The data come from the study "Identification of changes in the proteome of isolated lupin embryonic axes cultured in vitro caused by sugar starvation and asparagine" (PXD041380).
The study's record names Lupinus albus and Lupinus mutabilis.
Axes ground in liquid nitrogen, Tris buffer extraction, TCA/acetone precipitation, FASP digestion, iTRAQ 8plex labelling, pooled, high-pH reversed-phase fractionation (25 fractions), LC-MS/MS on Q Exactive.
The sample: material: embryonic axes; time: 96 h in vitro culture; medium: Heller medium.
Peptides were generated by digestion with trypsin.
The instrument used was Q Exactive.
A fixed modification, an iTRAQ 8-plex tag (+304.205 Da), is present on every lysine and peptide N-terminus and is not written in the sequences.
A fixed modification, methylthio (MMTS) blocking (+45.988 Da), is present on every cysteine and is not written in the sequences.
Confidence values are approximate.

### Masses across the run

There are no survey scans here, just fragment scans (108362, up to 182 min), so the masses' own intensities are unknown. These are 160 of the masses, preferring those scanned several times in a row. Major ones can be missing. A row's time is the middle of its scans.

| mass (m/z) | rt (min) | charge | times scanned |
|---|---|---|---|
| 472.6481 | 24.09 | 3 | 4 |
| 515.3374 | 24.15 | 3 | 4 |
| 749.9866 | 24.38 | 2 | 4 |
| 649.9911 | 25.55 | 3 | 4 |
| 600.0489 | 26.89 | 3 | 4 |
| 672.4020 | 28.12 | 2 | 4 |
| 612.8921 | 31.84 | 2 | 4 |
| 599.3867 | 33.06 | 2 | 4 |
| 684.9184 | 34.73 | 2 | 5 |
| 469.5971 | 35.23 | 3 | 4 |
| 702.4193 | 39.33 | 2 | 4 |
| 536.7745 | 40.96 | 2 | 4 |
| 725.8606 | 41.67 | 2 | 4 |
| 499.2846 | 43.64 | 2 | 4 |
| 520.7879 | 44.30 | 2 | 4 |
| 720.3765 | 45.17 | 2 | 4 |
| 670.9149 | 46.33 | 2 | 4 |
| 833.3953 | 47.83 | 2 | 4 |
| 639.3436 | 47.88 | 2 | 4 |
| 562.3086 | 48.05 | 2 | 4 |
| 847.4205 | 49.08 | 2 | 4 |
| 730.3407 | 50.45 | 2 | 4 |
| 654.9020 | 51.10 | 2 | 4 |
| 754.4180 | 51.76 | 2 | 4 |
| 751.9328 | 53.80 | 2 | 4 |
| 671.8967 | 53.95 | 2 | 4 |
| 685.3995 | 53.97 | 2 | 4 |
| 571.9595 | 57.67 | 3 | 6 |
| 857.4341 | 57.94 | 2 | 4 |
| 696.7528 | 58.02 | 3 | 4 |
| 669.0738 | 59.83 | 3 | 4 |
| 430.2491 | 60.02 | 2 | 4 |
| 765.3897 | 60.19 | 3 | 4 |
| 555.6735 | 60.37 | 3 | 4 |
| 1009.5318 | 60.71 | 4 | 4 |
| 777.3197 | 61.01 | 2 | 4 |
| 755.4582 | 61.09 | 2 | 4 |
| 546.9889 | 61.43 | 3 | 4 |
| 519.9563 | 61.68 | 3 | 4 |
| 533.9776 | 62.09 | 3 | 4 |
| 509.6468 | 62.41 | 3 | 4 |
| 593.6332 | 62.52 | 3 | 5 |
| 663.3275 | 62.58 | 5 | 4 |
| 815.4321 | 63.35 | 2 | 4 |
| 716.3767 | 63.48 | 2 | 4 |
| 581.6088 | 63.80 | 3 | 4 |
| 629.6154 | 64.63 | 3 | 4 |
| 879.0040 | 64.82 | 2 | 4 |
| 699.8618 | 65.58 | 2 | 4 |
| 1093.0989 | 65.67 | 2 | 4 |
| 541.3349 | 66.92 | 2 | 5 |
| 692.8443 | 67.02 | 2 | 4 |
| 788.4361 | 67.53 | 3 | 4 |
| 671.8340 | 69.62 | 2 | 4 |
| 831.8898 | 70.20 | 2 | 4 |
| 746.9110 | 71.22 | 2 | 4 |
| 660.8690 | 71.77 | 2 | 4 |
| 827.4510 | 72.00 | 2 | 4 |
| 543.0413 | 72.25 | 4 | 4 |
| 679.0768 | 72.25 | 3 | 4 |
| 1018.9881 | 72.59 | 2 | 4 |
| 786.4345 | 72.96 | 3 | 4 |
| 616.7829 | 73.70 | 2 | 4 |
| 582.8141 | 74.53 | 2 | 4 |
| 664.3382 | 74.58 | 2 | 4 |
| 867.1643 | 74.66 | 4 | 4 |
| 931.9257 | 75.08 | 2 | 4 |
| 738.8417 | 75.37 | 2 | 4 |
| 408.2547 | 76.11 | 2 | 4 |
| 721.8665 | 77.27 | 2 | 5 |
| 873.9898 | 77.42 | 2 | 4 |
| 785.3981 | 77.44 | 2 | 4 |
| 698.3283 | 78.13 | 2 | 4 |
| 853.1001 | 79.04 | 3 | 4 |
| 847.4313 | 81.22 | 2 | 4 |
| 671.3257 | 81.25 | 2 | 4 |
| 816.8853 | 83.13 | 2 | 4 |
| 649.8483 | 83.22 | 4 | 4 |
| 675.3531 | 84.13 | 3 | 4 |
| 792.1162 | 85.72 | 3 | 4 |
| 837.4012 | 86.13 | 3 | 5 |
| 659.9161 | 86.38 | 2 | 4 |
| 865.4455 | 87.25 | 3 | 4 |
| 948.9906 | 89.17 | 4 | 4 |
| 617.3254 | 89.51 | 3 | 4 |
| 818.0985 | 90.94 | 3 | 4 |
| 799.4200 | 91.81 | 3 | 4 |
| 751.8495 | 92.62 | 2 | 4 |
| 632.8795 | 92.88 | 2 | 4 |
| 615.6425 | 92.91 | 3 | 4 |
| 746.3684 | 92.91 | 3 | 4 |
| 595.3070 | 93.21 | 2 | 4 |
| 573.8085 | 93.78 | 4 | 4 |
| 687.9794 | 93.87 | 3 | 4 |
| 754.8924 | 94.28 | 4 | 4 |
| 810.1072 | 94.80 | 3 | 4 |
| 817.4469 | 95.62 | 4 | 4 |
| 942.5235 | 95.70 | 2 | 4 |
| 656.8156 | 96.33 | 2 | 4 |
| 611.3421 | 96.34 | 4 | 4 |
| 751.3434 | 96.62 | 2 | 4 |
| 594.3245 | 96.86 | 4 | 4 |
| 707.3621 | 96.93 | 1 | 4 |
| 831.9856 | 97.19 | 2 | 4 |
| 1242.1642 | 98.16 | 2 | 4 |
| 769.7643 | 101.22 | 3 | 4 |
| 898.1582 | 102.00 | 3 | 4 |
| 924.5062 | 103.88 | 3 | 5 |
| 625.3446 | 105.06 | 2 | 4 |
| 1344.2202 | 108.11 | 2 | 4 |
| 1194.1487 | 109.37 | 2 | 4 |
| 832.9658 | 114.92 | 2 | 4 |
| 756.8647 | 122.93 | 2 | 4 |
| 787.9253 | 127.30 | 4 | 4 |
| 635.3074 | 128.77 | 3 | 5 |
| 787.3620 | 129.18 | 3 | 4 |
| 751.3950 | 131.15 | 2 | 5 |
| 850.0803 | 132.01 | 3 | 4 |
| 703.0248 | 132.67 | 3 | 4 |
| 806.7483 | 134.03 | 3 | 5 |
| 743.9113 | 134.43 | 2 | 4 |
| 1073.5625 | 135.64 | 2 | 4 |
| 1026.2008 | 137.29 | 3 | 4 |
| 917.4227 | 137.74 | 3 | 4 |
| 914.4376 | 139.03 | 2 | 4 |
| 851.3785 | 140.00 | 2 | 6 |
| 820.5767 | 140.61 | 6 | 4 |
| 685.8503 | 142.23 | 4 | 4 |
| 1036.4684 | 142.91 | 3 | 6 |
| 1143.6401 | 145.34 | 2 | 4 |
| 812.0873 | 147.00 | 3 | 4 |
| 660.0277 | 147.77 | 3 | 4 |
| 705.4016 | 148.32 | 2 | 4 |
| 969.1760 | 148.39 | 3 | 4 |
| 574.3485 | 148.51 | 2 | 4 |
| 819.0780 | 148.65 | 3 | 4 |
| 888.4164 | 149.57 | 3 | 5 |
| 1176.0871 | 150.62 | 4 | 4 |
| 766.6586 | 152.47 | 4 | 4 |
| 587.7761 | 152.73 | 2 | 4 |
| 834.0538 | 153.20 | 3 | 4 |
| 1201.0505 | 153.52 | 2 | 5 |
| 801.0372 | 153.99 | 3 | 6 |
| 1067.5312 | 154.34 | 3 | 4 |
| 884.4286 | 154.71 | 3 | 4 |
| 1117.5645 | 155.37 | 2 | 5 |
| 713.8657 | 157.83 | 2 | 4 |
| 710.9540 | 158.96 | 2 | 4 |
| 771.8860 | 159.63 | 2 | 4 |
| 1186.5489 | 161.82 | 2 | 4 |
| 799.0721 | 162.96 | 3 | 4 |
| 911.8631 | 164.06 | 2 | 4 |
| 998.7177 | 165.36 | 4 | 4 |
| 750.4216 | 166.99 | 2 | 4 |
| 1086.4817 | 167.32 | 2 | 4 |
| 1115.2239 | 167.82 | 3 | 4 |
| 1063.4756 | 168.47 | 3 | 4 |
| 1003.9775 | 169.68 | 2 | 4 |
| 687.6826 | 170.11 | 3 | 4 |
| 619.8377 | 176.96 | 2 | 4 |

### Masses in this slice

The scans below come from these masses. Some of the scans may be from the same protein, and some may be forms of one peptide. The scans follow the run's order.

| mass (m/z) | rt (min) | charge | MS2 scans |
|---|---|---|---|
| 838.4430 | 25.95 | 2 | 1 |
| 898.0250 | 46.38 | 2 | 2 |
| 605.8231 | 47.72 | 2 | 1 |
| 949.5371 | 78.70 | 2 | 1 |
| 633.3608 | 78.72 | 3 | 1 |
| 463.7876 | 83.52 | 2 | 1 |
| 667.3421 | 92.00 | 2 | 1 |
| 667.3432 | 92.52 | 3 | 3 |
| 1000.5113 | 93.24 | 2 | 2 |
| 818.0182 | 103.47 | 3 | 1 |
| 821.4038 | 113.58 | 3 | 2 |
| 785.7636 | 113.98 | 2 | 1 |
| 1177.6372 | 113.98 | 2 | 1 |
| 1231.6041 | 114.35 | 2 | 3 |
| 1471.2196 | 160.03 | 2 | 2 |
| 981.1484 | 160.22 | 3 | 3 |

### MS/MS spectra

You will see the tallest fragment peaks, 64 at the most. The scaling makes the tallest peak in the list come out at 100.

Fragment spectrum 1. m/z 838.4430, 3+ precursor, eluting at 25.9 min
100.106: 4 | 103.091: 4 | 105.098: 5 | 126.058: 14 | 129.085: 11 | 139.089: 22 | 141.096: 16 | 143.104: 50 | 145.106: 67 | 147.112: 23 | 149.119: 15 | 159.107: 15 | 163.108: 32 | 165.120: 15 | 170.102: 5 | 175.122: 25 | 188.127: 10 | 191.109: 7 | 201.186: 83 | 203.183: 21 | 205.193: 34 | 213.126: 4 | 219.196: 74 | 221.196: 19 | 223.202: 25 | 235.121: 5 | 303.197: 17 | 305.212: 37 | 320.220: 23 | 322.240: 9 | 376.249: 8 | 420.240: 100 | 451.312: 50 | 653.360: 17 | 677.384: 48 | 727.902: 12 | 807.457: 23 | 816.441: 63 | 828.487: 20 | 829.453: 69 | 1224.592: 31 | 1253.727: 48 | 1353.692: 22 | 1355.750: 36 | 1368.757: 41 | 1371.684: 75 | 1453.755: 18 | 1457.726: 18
Putative peptide: unknown

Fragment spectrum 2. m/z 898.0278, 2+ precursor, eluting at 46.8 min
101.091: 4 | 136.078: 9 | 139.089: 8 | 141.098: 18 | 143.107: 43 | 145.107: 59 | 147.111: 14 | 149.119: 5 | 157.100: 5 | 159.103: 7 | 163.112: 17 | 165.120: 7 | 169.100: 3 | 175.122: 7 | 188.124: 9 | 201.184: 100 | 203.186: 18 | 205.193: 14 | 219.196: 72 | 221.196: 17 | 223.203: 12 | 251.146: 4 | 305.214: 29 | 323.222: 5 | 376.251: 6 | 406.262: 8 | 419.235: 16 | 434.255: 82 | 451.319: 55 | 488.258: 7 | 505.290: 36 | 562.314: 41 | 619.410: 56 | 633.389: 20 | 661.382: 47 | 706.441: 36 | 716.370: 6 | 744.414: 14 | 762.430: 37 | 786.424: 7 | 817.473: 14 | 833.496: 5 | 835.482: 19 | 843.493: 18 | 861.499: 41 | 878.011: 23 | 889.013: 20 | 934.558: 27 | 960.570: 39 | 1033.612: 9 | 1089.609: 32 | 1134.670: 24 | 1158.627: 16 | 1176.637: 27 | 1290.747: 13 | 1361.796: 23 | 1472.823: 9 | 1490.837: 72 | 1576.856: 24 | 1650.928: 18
Putative peptide: EAGVTVVESPAK - almost certain, 99%
Source protein: Succinate--CoA ligase [ADP-forming] subunit alpha, mitochondrial (Lalb_Chr14g0370241, A0A6A4PFB0, Lupinus albus)
Fragment matches: y1 = 451.32, y3 = 619.41, y4 = 706.44, y5 = 835.48, y6 = 934.56, y7 = 1033.61, y8 = 1134.67, y10 = 1290.75, y11 = 1361.80, b1 = 434.26, b2 = 505.29, b3 = 562.31, b4 = 661.38, b5 = 762.43, b6 = 861.50, b7 = 960.57, b8 = 1089.61, b9 = 1176.64, y5-H2O = 817.47, b5-H2O = 744.41, b6-H2O = 843.49, b9-H2O = 1158.63, a1 = 406.26, a4 = 633.39, prec-H2O 2+ = 889.01, tag ion = 305.21

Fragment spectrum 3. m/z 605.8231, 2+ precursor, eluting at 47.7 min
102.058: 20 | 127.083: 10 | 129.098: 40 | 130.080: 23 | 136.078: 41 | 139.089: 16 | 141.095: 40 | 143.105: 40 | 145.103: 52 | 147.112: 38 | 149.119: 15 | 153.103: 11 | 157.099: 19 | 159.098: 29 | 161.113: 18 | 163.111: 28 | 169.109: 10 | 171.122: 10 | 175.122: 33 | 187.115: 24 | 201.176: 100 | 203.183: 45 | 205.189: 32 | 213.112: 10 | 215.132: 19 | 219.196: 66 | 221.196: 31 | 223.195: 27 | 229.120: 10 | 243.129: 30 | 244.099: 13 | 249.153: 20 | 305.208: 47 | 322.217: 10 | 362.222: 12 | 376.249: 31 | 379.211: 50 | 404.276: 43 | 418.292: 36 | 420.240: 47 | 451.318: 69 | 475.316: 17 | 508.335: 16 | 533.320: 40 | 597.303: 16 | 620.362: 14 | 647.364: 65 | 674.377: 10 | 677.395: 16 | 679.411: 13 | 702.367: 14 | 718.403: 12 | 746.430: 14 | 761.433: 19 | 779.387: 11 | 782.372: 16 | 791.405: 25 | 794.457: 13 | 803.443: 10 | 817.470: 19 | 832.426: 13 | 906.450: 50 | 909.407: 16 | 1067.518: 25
Putative peptide: DISPDGFR - highly likely, 90%
Source protein: Vacuolar protein-sorting-associated protein 36 (Lalb_Chr19g0132531, A0A6A4NUK2, Lupinus albus)
Fragment matches: y1 = 175.12, y3 = 379.21, y7 = 791.41, b1 = 420.24, b2 = 533.32, b3 = 620.36, b5 = 832.43, prec-NH3 2+ = 597.30

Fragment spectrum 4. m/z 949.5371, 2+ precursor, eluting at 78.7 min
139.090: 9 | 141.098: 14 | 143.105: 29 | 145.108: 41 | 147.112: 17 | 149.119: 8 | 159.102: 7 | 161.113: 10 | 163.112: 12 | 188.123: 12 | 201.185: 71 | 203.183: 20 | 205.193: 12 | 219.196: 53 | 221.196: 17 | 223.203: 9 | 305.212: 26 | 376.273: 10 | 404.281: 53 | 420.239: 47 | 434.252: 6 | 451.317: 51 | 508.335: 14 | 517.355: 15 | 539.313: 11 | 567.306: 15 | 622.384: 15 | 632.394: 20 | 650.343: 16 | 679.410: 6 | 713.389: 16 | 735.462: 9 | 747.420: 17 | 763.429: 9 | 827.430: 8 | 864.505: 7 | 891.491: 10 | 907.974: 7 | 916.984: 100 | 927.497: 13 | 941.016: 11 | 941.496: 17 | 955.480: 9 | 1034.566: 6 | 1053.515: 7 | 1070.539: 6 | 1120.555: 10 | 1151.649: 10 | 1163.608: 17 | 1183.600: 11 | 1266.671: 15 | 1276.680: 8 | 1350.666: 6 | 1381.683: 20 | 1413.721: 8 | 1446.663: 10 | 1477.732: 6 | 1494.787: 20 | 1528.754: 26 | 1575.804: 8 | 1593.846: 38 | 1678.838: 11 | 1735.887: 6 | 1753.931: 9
Putative peptide: VIDDSSLEINGK - almost certain, 99%
Source protein: Glyceraldehyde-3-phosphate dehydrogenase (Lalb_Chr25g0284501, A0A6A5M2Q2, Lupinus albus)
Fragment matches: y1 = 451.32, y2 = 508.34, y3 = 622.38, y4 = 735.46, y5 = 864.51, y8 = 1151.65, y9 = 1266.67, y11 = 1494.79, b1 = 404.28, b3 = 632.39, b4 = 747.42, b7 = 1034.57, b8 = 1163.61, b9 = 1276.68, prec-NH3 2+ = 941.02, tag ion = 305.21
Likely also present: DFM(+15.99)IQGGDFDK [z=2] - b2 = 567.31, b4 = 827.43, b5 = 955.48, y7 = 1070.54, y10 = 1477.73

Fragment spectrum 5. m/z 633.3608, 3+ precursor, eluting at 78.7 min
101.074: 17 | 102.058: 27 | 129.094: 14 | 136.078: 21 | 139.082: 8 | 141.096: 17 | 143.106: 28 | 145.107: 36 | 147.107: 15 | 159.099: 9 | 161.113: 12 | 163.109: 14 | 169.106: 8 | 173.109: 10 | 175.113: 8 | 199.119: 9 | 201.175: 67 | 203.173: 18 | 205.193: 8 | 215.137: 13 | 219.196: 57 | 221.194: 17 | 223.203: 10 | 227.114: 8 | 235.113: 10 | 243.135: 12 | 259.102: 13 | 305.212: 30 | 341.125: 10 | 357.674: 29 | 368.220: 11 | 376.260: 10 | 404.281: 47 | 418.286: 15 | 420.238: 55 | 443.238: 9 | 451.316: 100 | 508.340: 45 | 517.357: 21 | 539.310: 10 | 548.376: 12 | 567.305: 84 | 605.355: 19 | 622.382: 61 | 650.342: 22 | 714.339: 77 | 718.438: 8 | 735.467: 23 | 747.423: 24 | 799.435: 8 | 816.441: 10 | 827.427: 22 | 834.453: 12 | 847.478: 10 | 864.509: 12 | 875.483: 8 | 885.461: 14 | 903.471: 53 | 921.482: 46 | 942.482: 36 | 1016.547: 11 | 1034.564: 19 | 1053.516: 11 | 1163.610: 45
Same neutral mass as scan 4, in a different charge state and at about the same time. The peaks in common include that scan's b4, b7, b8, y1, y2, y3, y4 and y5.
Putative peptide: VIDDSSLEINGK - almost certain, 99%
Source protein: Glyceraldehyde-3-phosphate dehydrogenase (Lalb_Chr25g0284501, A0A6A5M2Q2, Lupinus albus)
Fragment matches: y1 = 451.32, y2 = 508.34, y3 = 622.38, y4 = 735.47, y5 = 864.51, b1 = 404.28, b4 = 747.42, b5 = 834.45, b6 = 921.48, b7 = 1034.56, b8 = 1163.61, y3-NH3 = 605.36, y4-NH3 = 718.44, y5-NH3 = 847.48, b5-H2O = 816.44, b6-H2O = 903.47, b7-H2O = 1016.55, tag ion = 305.21
Likely also present: DFM(+15.99)IQGGDFDK [z=3] - b2 = 567.31, b3 = 714.34, b4 = 827.43, y5 = 885.46, y6 = 942.48

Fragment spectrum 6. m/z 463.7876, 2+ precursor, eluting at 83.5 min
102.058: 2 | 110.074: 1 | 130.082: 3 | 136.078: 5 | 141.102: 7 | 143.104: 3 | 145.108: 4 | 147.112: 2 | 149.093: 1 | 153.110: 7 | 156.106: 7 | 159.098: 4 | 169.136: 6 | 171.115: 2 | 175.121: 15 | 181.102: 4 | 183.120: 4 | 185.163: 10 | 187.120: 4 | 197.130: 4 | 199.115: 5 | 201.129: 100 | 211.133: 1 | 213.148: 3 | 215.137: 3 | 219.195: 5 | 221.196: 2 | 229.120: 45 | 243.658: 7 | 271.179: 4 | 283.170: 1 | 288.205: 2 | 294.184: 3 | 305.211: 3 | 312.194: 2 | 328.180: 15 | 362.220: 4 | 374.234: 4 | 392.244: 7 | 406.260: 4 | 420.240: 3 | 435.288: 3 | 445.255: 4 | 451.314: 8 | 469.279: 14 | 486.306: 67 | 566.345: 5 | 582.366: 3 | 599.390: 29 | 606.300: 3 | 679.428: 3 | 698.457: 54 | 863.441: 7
Putative peptide: unknown

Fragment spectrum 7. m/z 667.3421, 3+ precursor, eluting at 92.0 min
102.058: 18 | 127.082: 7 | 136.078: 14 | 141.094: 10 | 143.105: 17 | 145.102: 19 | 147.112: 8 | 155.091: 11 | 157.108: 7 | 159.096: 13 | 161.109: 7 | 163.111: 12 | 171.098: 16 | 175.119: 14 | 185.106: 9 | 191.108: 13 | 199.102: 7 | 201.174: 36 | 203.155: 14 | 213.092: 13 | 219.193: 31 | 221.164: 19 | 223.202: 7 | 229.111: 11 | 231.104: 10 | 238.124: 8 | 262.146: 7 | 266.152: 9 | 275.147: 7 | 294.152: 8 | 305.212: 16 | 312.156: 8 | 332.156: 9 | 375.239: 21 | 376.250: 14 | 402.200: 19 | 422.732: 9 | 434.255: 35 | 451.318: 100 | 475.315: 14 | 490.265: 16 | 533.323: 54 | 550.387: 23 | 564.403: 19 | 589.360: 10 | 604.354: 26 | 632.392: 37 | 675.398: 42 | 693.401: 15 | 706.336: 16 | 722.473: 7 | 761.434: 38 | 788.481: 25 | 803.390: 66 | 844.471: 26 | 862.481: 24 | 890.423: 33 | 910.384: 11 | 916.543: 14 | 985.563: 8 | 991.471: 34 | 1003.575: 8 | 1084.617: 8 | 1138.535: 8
Putative peptide: EVVETFTSPTDDLSR - almost certain, 99%
Source protein: Protein FATTY ACID EXPORT 3, chloroplastic (LLUT_LOCUS5445, A0AAV1W511, Lupinus luteus)
Fragment matches: y1 = 175.12, y3 = 375.24, y4 = 490.27, y6 = 706.34, y7 = 803.39, y7 2+ = 402.20, y8 = 890.42, y9 = 991.47, y10 = 1138.54, b1 = 434.26, b2 = 533.32, b3 = 632.39, b4 = 761.43, b5 = 862.48, y1-H2O = 157.11, b5-H2O = 844.47, tag ion = 305.21

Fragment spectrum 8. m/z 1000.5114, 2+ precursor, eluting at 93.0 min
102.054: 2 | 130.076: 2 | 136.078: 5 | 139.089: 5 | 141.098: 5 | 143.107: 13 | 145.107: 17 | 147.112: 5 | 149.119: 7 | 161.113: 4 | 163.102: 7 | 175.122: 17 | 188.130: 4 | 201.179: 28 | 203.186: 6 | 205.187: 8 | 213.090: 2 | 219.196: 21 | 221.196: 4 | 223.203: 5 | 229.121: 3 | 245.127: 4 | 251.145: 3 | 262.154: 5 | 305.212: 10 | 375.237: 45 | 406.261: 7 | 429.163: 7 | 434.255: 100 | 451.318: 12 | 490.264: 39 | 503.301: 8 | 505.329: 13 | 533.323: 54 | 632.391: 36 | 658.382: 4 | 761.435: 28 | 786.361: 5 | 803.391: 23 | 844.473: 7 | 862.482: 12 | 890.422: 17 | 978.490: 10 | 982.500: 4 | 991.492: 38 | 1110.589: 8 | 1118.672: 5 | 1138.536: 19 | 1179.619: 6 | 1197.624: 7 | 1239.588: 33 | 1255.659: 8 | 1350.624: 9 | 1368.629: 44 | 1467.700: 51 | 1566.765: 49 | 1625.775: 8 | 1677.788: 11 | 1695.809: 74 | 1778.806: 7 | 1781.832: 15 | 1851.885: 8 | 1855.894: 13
The same neutral mass as scan 7, in a different charge state. Shared peaks include scan 7's b4, b5, y1, y3, y4, y7, y8 and y10.
Putative peptide: EVVETFTSPTDDLSR - almost certain, 99%
Source protein: Protein FATTY ACID EXPORT 3, chloroplastic (LLUT_LOCUS5445, A0AAV1W511, Lupinus luteus)
Fragment matches: y1 = 175.12, y2 = 262.15, y3 = 375.24, y4 = 490.26, y7 = 803.39, y8 = 890.42, y10 = 1138.54, y11 = 1239.59, y12 = 1368.63, y13 = 1467.70, y14 = 1566.77, b1 = 434.26, b2 = 533.32, b3 = 632.39, b4 = 761.44, b5 = 862.48, b7 = 1110.59, b8 = 1197.62, b12 = 1625.78, y2-NH3 = 245.13, y7-NH3 = 786.36, y12-H2O = 1350.62, b5-H2O = 844.47, b8-H2O = 1179.62, a1 = 406.26, a2 = 505.33, prec-H2O 2+ = 991.49, int. PTDD = 429.16, imm E = 102.05, tag ion = 305.21

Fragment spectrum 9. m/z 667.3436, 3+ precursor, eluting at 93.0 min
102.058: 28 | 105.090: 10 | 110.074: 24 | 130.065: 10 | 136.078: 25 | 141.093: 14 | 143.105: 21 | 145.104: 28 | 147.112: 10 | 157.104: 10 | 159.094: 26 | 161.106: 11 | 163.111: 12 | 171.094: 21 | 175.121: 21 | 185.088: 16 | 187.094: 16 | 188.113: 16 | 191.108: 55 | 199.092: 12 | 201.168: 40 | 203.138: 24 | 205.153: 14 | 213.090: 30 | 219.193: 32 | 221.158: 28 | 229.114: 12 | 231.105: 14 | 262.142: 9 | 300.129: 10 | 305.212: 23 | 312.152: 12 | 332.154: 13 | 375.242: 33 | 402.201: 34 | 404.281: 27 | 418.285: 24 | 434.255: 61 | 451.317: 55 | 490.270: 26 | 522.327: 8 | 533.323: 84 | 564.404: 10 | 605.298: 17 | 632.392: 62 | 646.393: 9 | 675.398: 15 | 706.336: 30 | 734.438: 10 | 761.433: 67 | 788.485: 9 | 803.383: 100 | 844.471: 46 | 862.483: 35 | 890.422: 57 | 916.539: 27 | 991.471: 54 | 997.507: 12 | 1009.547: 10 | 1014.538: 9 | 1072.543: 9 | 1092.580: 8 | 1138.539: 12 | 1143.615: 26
Same neutral mass as scan 8, at another charge and at about the same time. The peaks in common include scan 8's b4, b5, y1, y3, y4, y7, y8 and y10.
Putative peptide: EVVETFTSPTDDLSR - almost certain, 99%
Source protein: Protein FATTY ACID EXPORT 3, chloroplastic (LLUT_LOCUS5445, A0AAV1W511, Lupinus luteus)
Fragment matches: y1 = 175.12, y3 = 375.24, y4 = 490.27, y5 = 605.30, y6 = 706.34, y7 = 803.38, y7 2+ = 402.20, y8 = 890.42, y9 = 991.47, y10 = 1138.54, b1 = 434.26, b2 = 533.32, b3 = 632.39, b4 = 761.43, b5 = 862.48, b6 = 1009.55, b5-H2O = 844.47, b7-H2O = 1092.58, tag ion = 305.21

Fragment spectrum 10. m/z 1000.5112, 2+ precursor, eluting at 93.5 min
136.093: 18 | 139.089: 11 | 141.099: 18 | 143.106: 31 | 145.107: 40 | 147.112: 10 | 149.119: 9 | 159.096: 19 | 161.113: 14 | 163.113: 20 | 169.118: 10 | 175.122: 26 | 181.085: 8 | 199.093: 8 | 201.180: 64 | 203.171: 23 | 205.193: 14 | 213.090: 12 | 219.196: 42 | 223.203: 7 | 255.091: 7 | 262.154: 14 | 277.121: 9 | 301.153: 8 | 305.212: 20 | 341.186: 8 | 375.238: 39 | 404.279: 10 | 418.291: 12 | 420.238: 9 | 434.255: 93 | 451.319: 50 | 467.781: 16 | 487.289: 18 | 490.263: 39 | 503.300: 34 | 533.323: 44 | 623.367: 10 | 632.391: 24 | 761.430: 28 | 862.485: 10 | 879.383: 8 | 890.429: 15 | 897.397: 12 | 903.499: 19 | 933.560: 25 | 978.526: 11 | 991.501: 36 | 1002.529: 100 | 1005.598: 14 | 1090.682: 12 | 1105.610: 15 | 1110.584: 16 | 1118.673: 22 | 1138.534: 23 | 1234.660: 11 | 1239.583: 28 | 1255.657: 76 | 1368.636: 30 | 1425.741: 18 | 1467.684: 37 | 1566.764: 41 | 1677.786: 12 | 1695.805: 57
Same precursor as scan 8. Shared peaks include scan 8's y3, y4, y8, y10, y11, y12, y13 and y14.
Putative peptide: EVVETFTSPTDDLSR - almost certain, 99%
Source protein: Protein FATTY ACID EXPORT 3, chloroplastic (LLUT_LOCUS5445, A0AAV1W511, Lupinus luteus)
Fragment matches: y1 = 175.12, y2 = 262.15, y3 = 375.24, y4 = 490.26, y8 = 890.43, y10 = 1138.53, y11 = 1239.58, y12 = 1368.64, y13 = 1467.68, y14 = 1566.76, b1 = 434.26, b2 = 533.32, b3 = 632.39, b4 = 761.43, b5 = 862.49, b7 = 1110.58, prec-H2O 2+ = 991.50, tag ion = 305.21

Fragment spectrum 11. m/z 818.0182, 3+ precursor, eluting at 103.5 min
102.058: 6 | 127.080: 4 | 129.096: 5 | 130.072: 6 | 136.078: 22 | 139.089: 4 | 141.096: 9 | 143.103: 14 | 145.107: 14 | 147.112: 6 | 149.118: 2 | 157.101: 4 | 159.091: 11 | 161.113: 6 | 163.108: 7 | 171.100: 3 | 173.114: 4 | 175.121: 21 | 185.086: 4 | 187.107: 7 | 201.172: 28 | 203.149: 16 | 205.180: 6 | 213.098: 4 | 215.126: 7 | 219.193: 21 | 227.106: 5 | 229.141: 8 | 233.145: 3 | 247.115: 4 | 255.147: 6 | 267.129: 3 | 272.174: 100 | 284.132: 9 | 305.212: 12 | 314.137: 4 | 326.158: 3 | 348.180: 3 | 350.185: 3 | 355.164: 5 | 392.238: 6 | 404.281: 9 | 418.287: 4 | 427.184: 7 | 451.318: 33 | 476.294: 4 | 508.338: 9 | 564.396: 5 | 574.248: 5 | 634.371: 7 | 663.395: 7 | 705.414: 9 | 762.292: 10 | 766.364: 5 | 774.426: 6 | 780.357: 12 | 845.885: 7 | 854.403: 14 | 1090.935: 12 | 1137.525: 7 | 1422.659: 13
Putative peptide: SIEACPADAVDHMPCEDPR - almost certain, 99%
Source protein: Methyltransferase (Lalb_Chr17g0339981, A0A6A5LTZ2, Lupinus albus)
Fragment matches: y1 = 175.12, y2 = 272.17, y6 = 762.29, b1 = 392.24, b3 = 634.37, b4 = 705.41, b5 = 854.40, b8 = 1137.53, b11 = 1422.66, b12 2+ = 780.36, b13 2+ = 845.89, b17 2+ = 1090.94, y2-NH3 = 255.15, int. PADA = 355.16, tag ion = 305.21

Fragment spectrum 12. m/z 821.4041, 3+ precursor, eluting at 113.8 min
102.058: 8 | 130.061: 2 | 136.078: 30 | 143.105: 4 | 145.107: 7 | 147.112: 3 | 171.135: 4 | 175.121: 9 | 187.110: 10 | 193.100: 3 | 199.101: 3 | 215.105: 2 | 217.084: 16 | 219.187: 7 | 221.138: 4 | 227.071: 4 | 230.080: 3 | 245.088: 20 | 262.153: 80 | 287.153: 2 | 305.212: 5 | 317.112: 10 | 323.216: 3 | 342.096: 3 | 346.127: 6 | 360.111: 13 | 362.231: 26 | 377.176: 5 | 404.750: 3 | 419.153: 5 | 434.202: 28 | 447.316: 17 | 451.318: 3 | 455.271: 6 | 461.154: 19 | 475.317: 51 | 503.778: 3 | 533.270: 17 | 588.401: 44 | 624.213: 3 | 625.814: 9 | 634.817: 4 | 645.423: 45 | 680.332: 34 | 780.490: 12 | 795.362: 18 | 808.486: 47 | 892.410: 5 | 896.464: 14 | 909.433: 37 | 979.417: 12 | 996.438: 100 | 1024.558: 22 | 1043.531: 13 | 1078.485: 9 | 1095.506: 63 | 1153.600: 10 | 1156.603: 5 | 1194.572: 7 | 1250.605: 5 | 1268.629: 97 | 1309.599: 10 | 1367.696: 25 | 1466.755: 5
Putative peptide: GILGYTDEDVVSNDFVGDSR - almost certain, 99%
Source protein: Glyceraldehyde-3-phosphate dehydrogenase (Lalb_Chr25g0284501, A0A6A5M2Q2, Lupinus albus)
Fragment matches: y1 = 175.12, y2 = 262.15, y3 = 377.18, y4 = 434.20, y5 = 533.27, y6 = 680.33, y7 = 795.36, y9 = 996.44, y10 = 1095.51, y11 = 1194.57, y12 = 1309.60, b1 = 362.23, b2 = 475.32, b3 = 588.40, b4 = 645.42, b5 = 808.49, b7 = 1024.56, b8 = 1153.60, b9 = 1268.63, b10 = 1367.70, b11 = 1466.76, y9-NH3 = 979.42, y10-NH3 = 1078.49, b9-H2O = 1250.61, a5 = 780.49, int. TDE = 346.13, int. TDED = 461.15, imm Y = 136.08, tag ion = 305.21

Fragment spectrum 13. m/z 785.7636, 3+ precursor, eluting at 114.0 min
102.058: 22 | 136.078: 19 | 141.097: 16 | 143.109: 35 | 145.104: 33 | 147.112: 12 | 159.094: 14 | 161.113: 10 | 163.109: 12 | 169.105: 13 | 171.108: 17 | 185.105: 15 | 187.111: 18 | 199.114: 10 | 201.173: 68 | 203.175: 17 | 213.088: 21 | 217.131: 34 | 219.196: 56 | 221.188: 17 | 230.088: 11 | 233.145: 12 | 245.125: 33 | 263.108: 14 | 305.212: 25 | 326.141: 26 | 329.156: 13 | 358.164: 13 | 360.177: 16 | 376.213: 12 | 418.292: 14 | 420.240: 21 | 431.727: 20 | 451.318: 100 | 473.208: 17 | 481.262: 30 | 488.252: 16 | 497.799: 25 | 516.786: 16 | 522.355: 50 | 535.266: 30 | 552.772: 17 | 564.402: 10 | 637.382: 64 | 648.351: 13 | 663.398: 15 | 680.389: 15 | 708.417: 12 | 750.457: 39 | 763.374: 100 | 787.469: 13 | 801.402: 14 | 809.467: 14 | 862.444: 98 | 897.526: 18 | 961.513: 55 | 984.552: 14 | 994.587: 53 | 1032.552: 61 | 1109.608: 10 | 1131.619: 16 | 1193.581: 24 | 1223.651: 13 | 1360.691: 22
Putative peptide: DDIDVVAVNDPFIDAK picked at isotope +1 - almost certain, 99%
Source protein: Glyceraldehyde-3-phosphate dehydrogenase (Lalb_Chr25g0284501, A0A6A5M2Q2, Lupinus albus)
Fragment matches: y1 = 451.32, y2 = 522.36, y3 = 637.38, y4 = 750.46, y5 = 897.53, y6 = 994.59, y6 2+ = 497.80, y7 = 1109.61, y8 = 1223.65, b1 = 420.24, b2 = 535.27, b3 = 648.35, b4 = 763.37, b5 = 862.44, b6 = 961.51, b7 = 1032.55, b8 = 1131.62, b10 = 1360.69, int. DP = 213.09, tag ion = 305.21

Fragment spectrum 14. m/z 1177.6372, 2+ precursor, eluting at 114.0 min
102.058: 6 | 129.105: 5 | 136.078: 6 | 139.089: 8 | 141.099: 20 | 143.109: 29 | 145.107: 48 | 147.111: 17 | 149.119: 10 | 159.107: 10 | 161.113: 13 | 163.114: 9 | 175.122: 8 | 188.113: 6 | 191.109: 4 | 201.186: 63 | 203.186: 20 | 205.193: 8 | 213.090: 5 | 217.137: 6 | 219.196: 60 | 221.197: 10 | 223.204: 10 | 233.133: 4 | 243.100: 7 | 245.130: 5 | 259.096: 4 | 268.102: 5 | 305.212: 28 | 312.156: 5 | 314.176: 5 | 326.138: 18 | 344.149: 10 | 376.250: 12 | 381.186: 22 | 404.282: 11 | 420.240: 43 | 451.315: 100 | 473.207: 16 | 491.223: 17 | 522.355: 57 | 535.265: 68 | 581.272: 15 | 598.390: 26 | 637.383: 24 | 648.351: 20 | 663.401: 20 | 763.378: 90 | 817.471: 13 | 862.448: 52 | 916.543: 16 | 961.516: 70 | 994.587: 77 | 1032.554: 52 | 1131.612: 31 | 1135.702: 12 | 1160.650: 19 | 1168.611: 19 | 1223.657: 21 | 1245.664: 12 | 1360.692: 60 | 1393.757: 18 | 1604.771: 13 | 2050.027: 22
Putative peptide: DDIDVVAVNDPFIDAK - almost certain, 99%
Source protein: Glyceraldehyde-3-phosphate dehydrogenase (Lalb_Chr25g0284501, A0A6A5M2Q2, Lupinus albus)
Fragment matches: y1 = 451.32, y2 = 522.36, y3 = 637.38, y6 = 994.59, y8 = 1223.66, y10 = 1393.76, b1 = 420.24, b2 = 535.27, b3 = 648.35, b4 = 763.38, b5 = 862.45, b6 = 961.52, b7 = 1032.55, b8 = 1131.61, b9 = 1245.66, b10 = 1360.69, int. PF = 245.13, tag ion = 305.21

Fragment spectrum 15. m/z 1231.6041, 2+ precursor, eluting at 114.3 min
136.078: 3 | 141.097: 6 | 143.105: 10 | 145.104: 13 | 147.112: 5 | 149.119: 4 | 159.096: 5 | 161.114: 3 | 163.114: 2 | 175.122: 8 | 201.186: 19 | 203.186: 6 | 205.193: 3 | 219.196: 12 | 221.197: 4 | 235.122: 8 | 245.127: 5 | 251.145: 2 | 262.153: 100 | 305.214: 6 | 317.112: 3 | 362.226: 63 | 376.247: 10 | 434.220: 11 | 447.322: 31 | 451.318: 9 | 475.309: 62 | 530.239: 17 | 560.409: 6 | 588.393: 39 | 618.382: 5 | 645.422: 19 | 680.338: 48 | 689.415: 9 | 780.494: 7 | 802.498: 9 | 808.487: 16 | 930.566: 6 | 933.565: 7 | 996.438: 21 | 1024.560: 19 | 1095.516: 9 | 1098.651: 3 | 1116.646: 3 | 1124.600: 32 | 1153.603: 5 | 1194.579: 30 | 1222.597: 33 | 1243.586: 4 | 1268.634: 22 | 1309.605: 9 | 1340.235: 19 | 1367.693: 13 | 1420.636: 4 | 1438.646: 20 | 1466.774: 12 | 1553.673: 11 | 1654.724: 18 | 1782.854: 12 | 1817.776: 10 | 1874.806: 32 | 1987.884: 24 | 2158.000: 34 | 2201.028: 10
The same neutral mass as scan 12, in a different charge state. Recurring here: scan 12's b11, y1, y2, y6, y9, y10, y11 and y12.
Putative peptide: GILGYTDEDVVSNDFVGDSR - almost certain, 99%
Source protein: Glyceraldehyde-3-phosphate dehydrogenase (Lalb_Chr25g0284501, A0A6A5M2Q2, Lupinus albus)
Fragment matches: y1 = 175.12, y2 = 262.15, y6 = 680.34, y9 = 996.44, y10 = 1095.52, y11 = 1194.58, y12 = 1309.61, y13 = 1438.65, y14 = 1553.67, y15 = 1654.72, y16 = 1817.78, y17 = 1874.81, y18 = 1987.88, b2 = 475.31, b3 = 588.39, b4 = 645.42, b5 = 808.49, b7 = 1024.56, b8 = 1153.60, b9 = 1268.63, b10 = 1367.69, b11 = 1466.77, b14 = 1782.85, b18 = 2201.03, y2-NH3 = 245.13, y13-H2O = 1420.64, a2 = 447.32, a3 = 560.41, a5 = 780.49, prec-H2O 2+ = 1222.60, int. SND = 317.11, imm Y = 136.08, tag ion = 305.21

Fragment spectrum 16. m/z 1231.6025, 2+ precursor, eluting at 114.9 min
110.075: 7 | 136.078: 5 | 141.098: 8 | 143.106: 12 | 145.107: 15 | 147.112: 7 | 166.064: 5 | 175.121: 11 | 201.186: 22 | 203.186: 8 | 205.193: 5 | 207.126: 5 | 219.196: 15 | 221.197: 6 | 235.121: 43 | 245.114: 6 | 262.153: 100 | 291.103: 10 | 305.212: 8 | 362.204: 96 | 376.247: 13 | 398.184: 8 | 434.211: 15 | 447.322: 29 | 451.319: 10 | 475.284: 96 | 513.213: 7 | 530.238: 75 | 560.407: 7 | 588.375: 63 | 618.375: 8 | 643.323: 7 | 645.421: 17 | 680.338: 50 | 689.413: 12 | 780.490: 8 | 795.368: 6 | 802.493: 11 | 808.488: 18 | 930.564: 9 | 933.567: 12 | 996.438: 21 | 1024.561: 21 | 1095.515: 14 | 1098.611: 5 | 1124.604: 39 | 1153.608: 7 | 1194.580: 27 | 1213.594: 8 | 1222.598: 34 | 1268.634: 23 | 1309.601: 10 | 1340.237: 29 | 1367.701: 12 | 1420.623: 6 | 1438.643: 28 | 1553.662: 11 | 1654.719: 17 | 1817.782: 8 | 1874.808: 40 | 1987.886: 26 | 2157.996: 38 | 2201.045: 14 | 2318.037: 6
The same neutral mass as scan 12, in a different charge state. The peaks in common include scan 12's y1, y2, y6, y7, y9, y10, y11 and y12.
Putative peptide: GILGYTDEDVVSNDFVGDSR - almost certain, 99%
Source protein: Glyceraldehyde-3-phosphate dehydrogenase (Lalb_Chr25g0284501, A0A6A5M2Q2, Lupinus albus)
Fragment matches: y1 = 175.12, y2 = 262.15, y6 = 680.34, y7 = 795.37, y9 = 996.44, y10 = 1095.52, y11 = 1194.58, y12 = 1309.60, y13 = 1438.64, y14 = 1553.66, y15 = 1654.72, y16 = 1817.78, y17 = 1874.81, y18 = 1987.89, b4 = 645.42, b5 = 808.49, b7 = 1024.56, b8 = 1153.61, b9 = 1268.63, b10 = 1367.70, b18 = 2201.05, y13-H2O = 1420.62, a2 = 447.32, a3 = 560.41, a5 = 780.49, prec-H2O 2+ = 1222.60, imm Y = 136.08, tag ion = 305.21

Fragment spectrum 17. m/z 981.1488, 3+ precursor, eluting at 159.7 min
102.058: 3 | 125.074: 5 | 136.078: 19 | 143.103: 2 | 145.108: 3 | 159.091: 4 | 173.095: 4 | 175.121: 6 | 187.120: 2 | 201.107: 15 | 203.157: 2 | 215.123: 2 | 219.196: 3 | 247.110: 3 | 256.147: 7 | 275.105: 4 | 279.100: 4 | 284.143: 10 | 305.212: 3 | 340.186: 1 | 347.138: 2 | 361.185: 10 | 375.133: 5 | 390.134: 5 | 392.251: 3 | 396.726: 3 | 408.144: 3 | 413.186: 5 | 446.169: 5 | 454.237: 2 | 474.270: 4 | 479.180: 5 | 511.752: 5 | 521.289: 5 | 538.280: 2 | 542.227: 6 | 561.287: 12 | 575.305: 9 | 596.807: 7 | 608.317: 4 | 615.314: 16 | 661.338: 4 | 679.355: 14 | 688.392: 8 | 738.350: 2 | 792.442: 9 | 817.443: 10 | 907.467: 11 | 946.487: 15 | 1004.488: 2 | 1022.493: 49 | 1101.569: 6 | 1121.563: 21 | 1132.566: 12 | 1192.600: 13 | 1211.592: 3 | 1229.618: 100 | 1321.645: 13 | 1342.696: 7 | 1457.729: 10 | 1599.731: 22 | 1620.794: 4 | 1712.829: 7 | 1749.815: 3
Putative peptide: SESALDDVAEYDIPWEEITLGER - almost certain, 99%
Source protein: non-specific serine/threonine protein kinase (Lalb_Chr05g0221791, A0A6A4QIU6, Lupinus albus)
Fragment matches: y1 = 175.12, y3 = 361.19, y4 = 474.27, y6 = 688.39, y7 = 817.44, y8 = 946.49, y9 = 1132.57, y10 = 1229.62, y10 2+ = 615.31, y11 = 1342.70, y12 = 1457.73, y13 = 1620.79, y14 = 1749.82, b1 = 392.25, b2 = 521.29, b3 = 608.32, b4 = 679.36, b5 = 792.44, b6 = 907.47, b7 = 1022.49, b8 = 1121.56, b9 = 1192.60, b10 = 1321.65, b12 = 1599.73, b13 = 1712.83, y10-H2O = 1211.59, b4-H2O = 661.34, b7-H2O = 1004.49, int. YD = 279.10, int. EYD = 408.14, int. PWE = 413.19, int. AEYD = 479.18, int. PWEE = 542.23, imm Y = 136.08, imm W = 159.09, tag ion = 305.21

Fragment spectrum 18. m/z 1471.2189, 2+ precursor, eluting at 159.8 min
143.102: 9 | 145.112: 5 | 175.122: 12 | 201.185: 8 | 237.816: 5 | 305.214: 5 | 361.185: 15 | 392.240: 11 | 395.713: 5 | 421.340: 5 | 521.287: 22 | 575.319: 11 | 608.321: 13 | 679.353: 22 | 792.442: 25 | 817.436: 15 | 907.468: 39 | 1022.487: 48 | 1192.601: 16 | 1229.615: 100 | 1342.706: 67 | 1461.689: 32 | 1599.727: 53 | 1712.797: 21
Same neutral mass as scan 17, in a different charge state and at about the same time. Recurring here: that scan's b9, b12, b13, y1, y3, y7, y10 and y11.
Putative peptide: SESALDDVAEYDIPWEEITLGER - almost certain, 99%
Source protein: non-specific serine/threonine protein kinase (Lalb_Chr05g0221791, A0A6A4QIU6, Lupinus albus)
Fragment matches: y1 = 175.12, y3 = 361.19, y5 = 575.32, y7 = 817.44, y10 = 1229.62, y11 = 1342.71, b1 = 392.24, b2 = 521.29, b3 = 608.32, b4 = 679.35, b5 = 792.44, b6 = 907.47, b7 = 1022.49, b9 = 1192.60, b12 = 1599.73, b13 = 1712.80, tag ion = 305.21

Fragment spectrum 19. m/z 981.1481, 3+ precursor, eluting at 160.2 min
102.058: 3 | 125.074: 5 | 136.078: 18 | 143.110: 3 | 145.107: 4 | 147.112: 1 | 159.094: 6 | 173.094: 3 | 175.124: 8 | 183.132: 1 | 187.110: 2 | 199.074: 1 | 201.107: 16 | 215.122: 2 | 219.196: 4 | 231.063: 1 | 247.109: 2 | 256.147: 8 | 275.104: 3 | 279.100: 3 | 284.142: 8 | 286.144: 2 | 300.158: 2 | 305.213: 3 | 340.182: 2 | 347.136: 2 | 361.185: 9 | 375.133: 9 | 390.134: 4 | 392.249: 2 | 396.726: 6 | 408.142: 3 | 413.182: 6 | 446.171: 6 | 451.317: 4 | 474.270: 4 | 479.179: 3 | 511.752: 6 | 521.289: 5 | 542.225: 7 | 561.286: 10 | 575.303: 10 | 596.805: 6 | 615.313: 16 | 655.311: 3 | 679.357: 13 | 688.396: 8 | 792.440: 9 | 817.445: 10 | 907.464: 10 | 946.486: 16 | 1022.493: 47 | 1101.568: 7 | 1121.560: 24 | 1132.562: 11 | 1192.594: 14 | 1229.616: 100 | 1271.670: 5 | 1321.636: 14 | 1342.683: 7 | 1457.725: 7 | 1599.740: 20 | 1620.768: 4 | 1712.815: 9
Same neutral mass as scan 18, at another charge and at about the same time. Recurring here: scan 18's b7, b9, b12, b13, y3, y7, y10 and y11.
Putative peptide: SESALDDVAEYDIPWEEITLGER - almost certain, 99%
Source protein: non-specific serine/threonine protein kinase (Lalb_Chr05g0221791, A0A6A4QIU6, Lupinus albus)
Fragment matches: y3 = 361.19, y4 = 474.27, y6 = 688.40, y7 = 817.45, y8 = 946.49, y9 = 1132.56, y10 = 1229.62, y10 2+ = 615.31, y11 = 1342.68, y12 = 1457.73, y13 = 1620.77, b1 = 392.25, b2 = 521.29, b4 = 679.36, b5 = 792.44, b6 = 907.46, b7 = 1022.49, b8 = 1121.56, b9 = 1192.59, b10 = 1321.64, b12 = 1599.74, b13 = 1712.82, int. DD = 231.06, int. YD = 279.10, int. EYD = 408.14, int. PWE = 413.18, int. AEYD = 479.18, int. PWEE = 542.23, int. PWEEI = 655.31, imm Y = 136.08, imm W = 159.09, tag ion = 305.21

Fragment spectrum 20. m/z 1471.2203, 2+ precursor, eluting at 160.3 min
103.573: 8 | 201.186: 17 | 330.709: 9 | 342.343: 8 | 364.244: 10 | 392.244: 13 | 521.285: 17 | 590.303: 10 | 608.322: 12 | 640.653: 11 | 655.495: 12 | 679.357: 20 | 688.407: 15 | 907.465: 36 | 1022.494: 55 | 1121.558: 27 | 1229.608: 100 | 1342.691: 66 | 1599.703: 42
Same neutral mass as scan 17, in a different charge state. Recurring here: that scan's b4, b6, b7, b8, b12, y6, y10 and y11.
Putative peptide: SESALDDVAEYDIPWEEITLGER - highly likely, 90%
Source protein: non-specific serine/threonine protein kinase (Lalb_Chr05g0221791, A0A6A4QIU6, Lupinus albus)
Fragment matches: y6 = 688.41, y10 = 1229.61, y11 = 1342.69, b1 = 392.24, b2 = 521.29, b3 = 608.32, b4 = 679.36, b6 = 907.47, b7 = 1022.49, b8 = 1121.56, b12 = 1599.70, b3-H2O = 590.30, a1 = 364.24

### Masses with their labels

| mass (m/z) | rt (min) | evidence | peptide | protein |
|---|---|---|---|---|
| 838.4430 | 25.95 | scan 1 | unlabelled | - |
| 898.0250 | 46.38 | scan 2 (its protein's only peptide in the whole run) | EAGVTVVESPAK | Succinate--CoA ligase [ADP-forming] subunit alpha, mitochondrial (A0A6A4PFB0) (rests on one peptide) |
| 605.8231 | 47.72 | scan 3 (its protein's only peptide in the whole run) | DISPDGFR | Vacuolar protein-sorting-associated protein 36 (A0A6A4NUK2) (rests on one peptide) |
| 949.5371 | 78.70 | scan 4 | VIDDSSLEINGK | Glyceraldehyde-3-phosphate dehydrogenase (A0A6A5M2Q2) |
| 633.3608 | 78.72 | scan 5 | VIDDSSLEINGK | Glyceraldehyde-3-phosphate dehydrogenase (A0A6A5M2Q2) |
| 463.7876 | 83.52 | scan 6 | unlabelled | - |
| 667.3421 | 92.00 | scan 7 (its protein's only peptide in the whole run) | EVVETFTSPTDDLSR | Protein FATTY ACID EXPORT 3, chloroplastic (A0AAV1W511) (rests on one peptide) |
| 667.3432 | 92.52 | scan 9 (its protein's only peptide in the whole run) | EVVETFTSPTDDLSR | Protein FATTY ACID EXPORT 3, chloroplastic (A0AAV1W511) (rests on one peptide) |
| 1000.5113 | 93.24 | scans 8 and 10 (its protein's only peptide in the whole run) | EVVETFTSPTDDLSR | Protein FATTY ACID EXPORT 3, chloroplastic (A0AAV1W511) (rests on one peptide) |
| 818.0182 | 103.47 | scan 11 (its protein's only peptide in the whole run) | SIEACPADAVDHMPCEDPR | Methyltransferase (A0A6A5LTZ2) (rests on one peptide) |
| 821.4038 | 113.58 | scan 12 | GILGYTDEDVVSNDFVGDSR | Glyceraldehyde-3-phosphate dehydrogenase (A0A6A5M2Q2) |
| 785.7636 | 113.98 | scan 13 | DDIDVVAVNDPFIDAK picked at isotope +1 | Glyceraldehyde-3-phosphate dehydrogenase (A0A6A5M2Q2) |
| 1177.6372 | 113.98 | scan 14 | DDIDVVAVNDPFIDAK | Glyceraldehyde-3-phosphate dehydrogenase (A0A6A5M2Q2) |
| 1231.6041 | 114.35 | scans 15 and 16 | GILGYTDEDVVSNDFVGDSR | Glyceraldehyde-3-phosphate dehydrogenase (A0A6A5M2Q2) |
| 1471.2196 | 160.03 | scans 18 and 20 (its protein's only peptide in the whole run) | SESALDDVAEYDIPWEEITLGER | non-specific serine/threonine protein kinase (A0A6A4QIU6) (rests on one peptide) |
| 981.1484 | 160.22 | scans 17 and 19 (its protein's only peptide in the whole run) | SESALDDVAEYDIPWEEITLGER | non-specific serine/threonine protein kinase (A0A6A4QIU6) (rests on one peptide) |

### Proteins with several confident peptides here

- Scans 4, 5, 12, 13, 14, 15 and 16: 3 peptides of Glyceraldehyde-3-phosphate dehydrogenase (Lalb_Chr25g0284501, A0A6A5M2Q2, Lupinus albus). These scans cover residues 110-125, 146-157 and 357-376 of its 423 residues.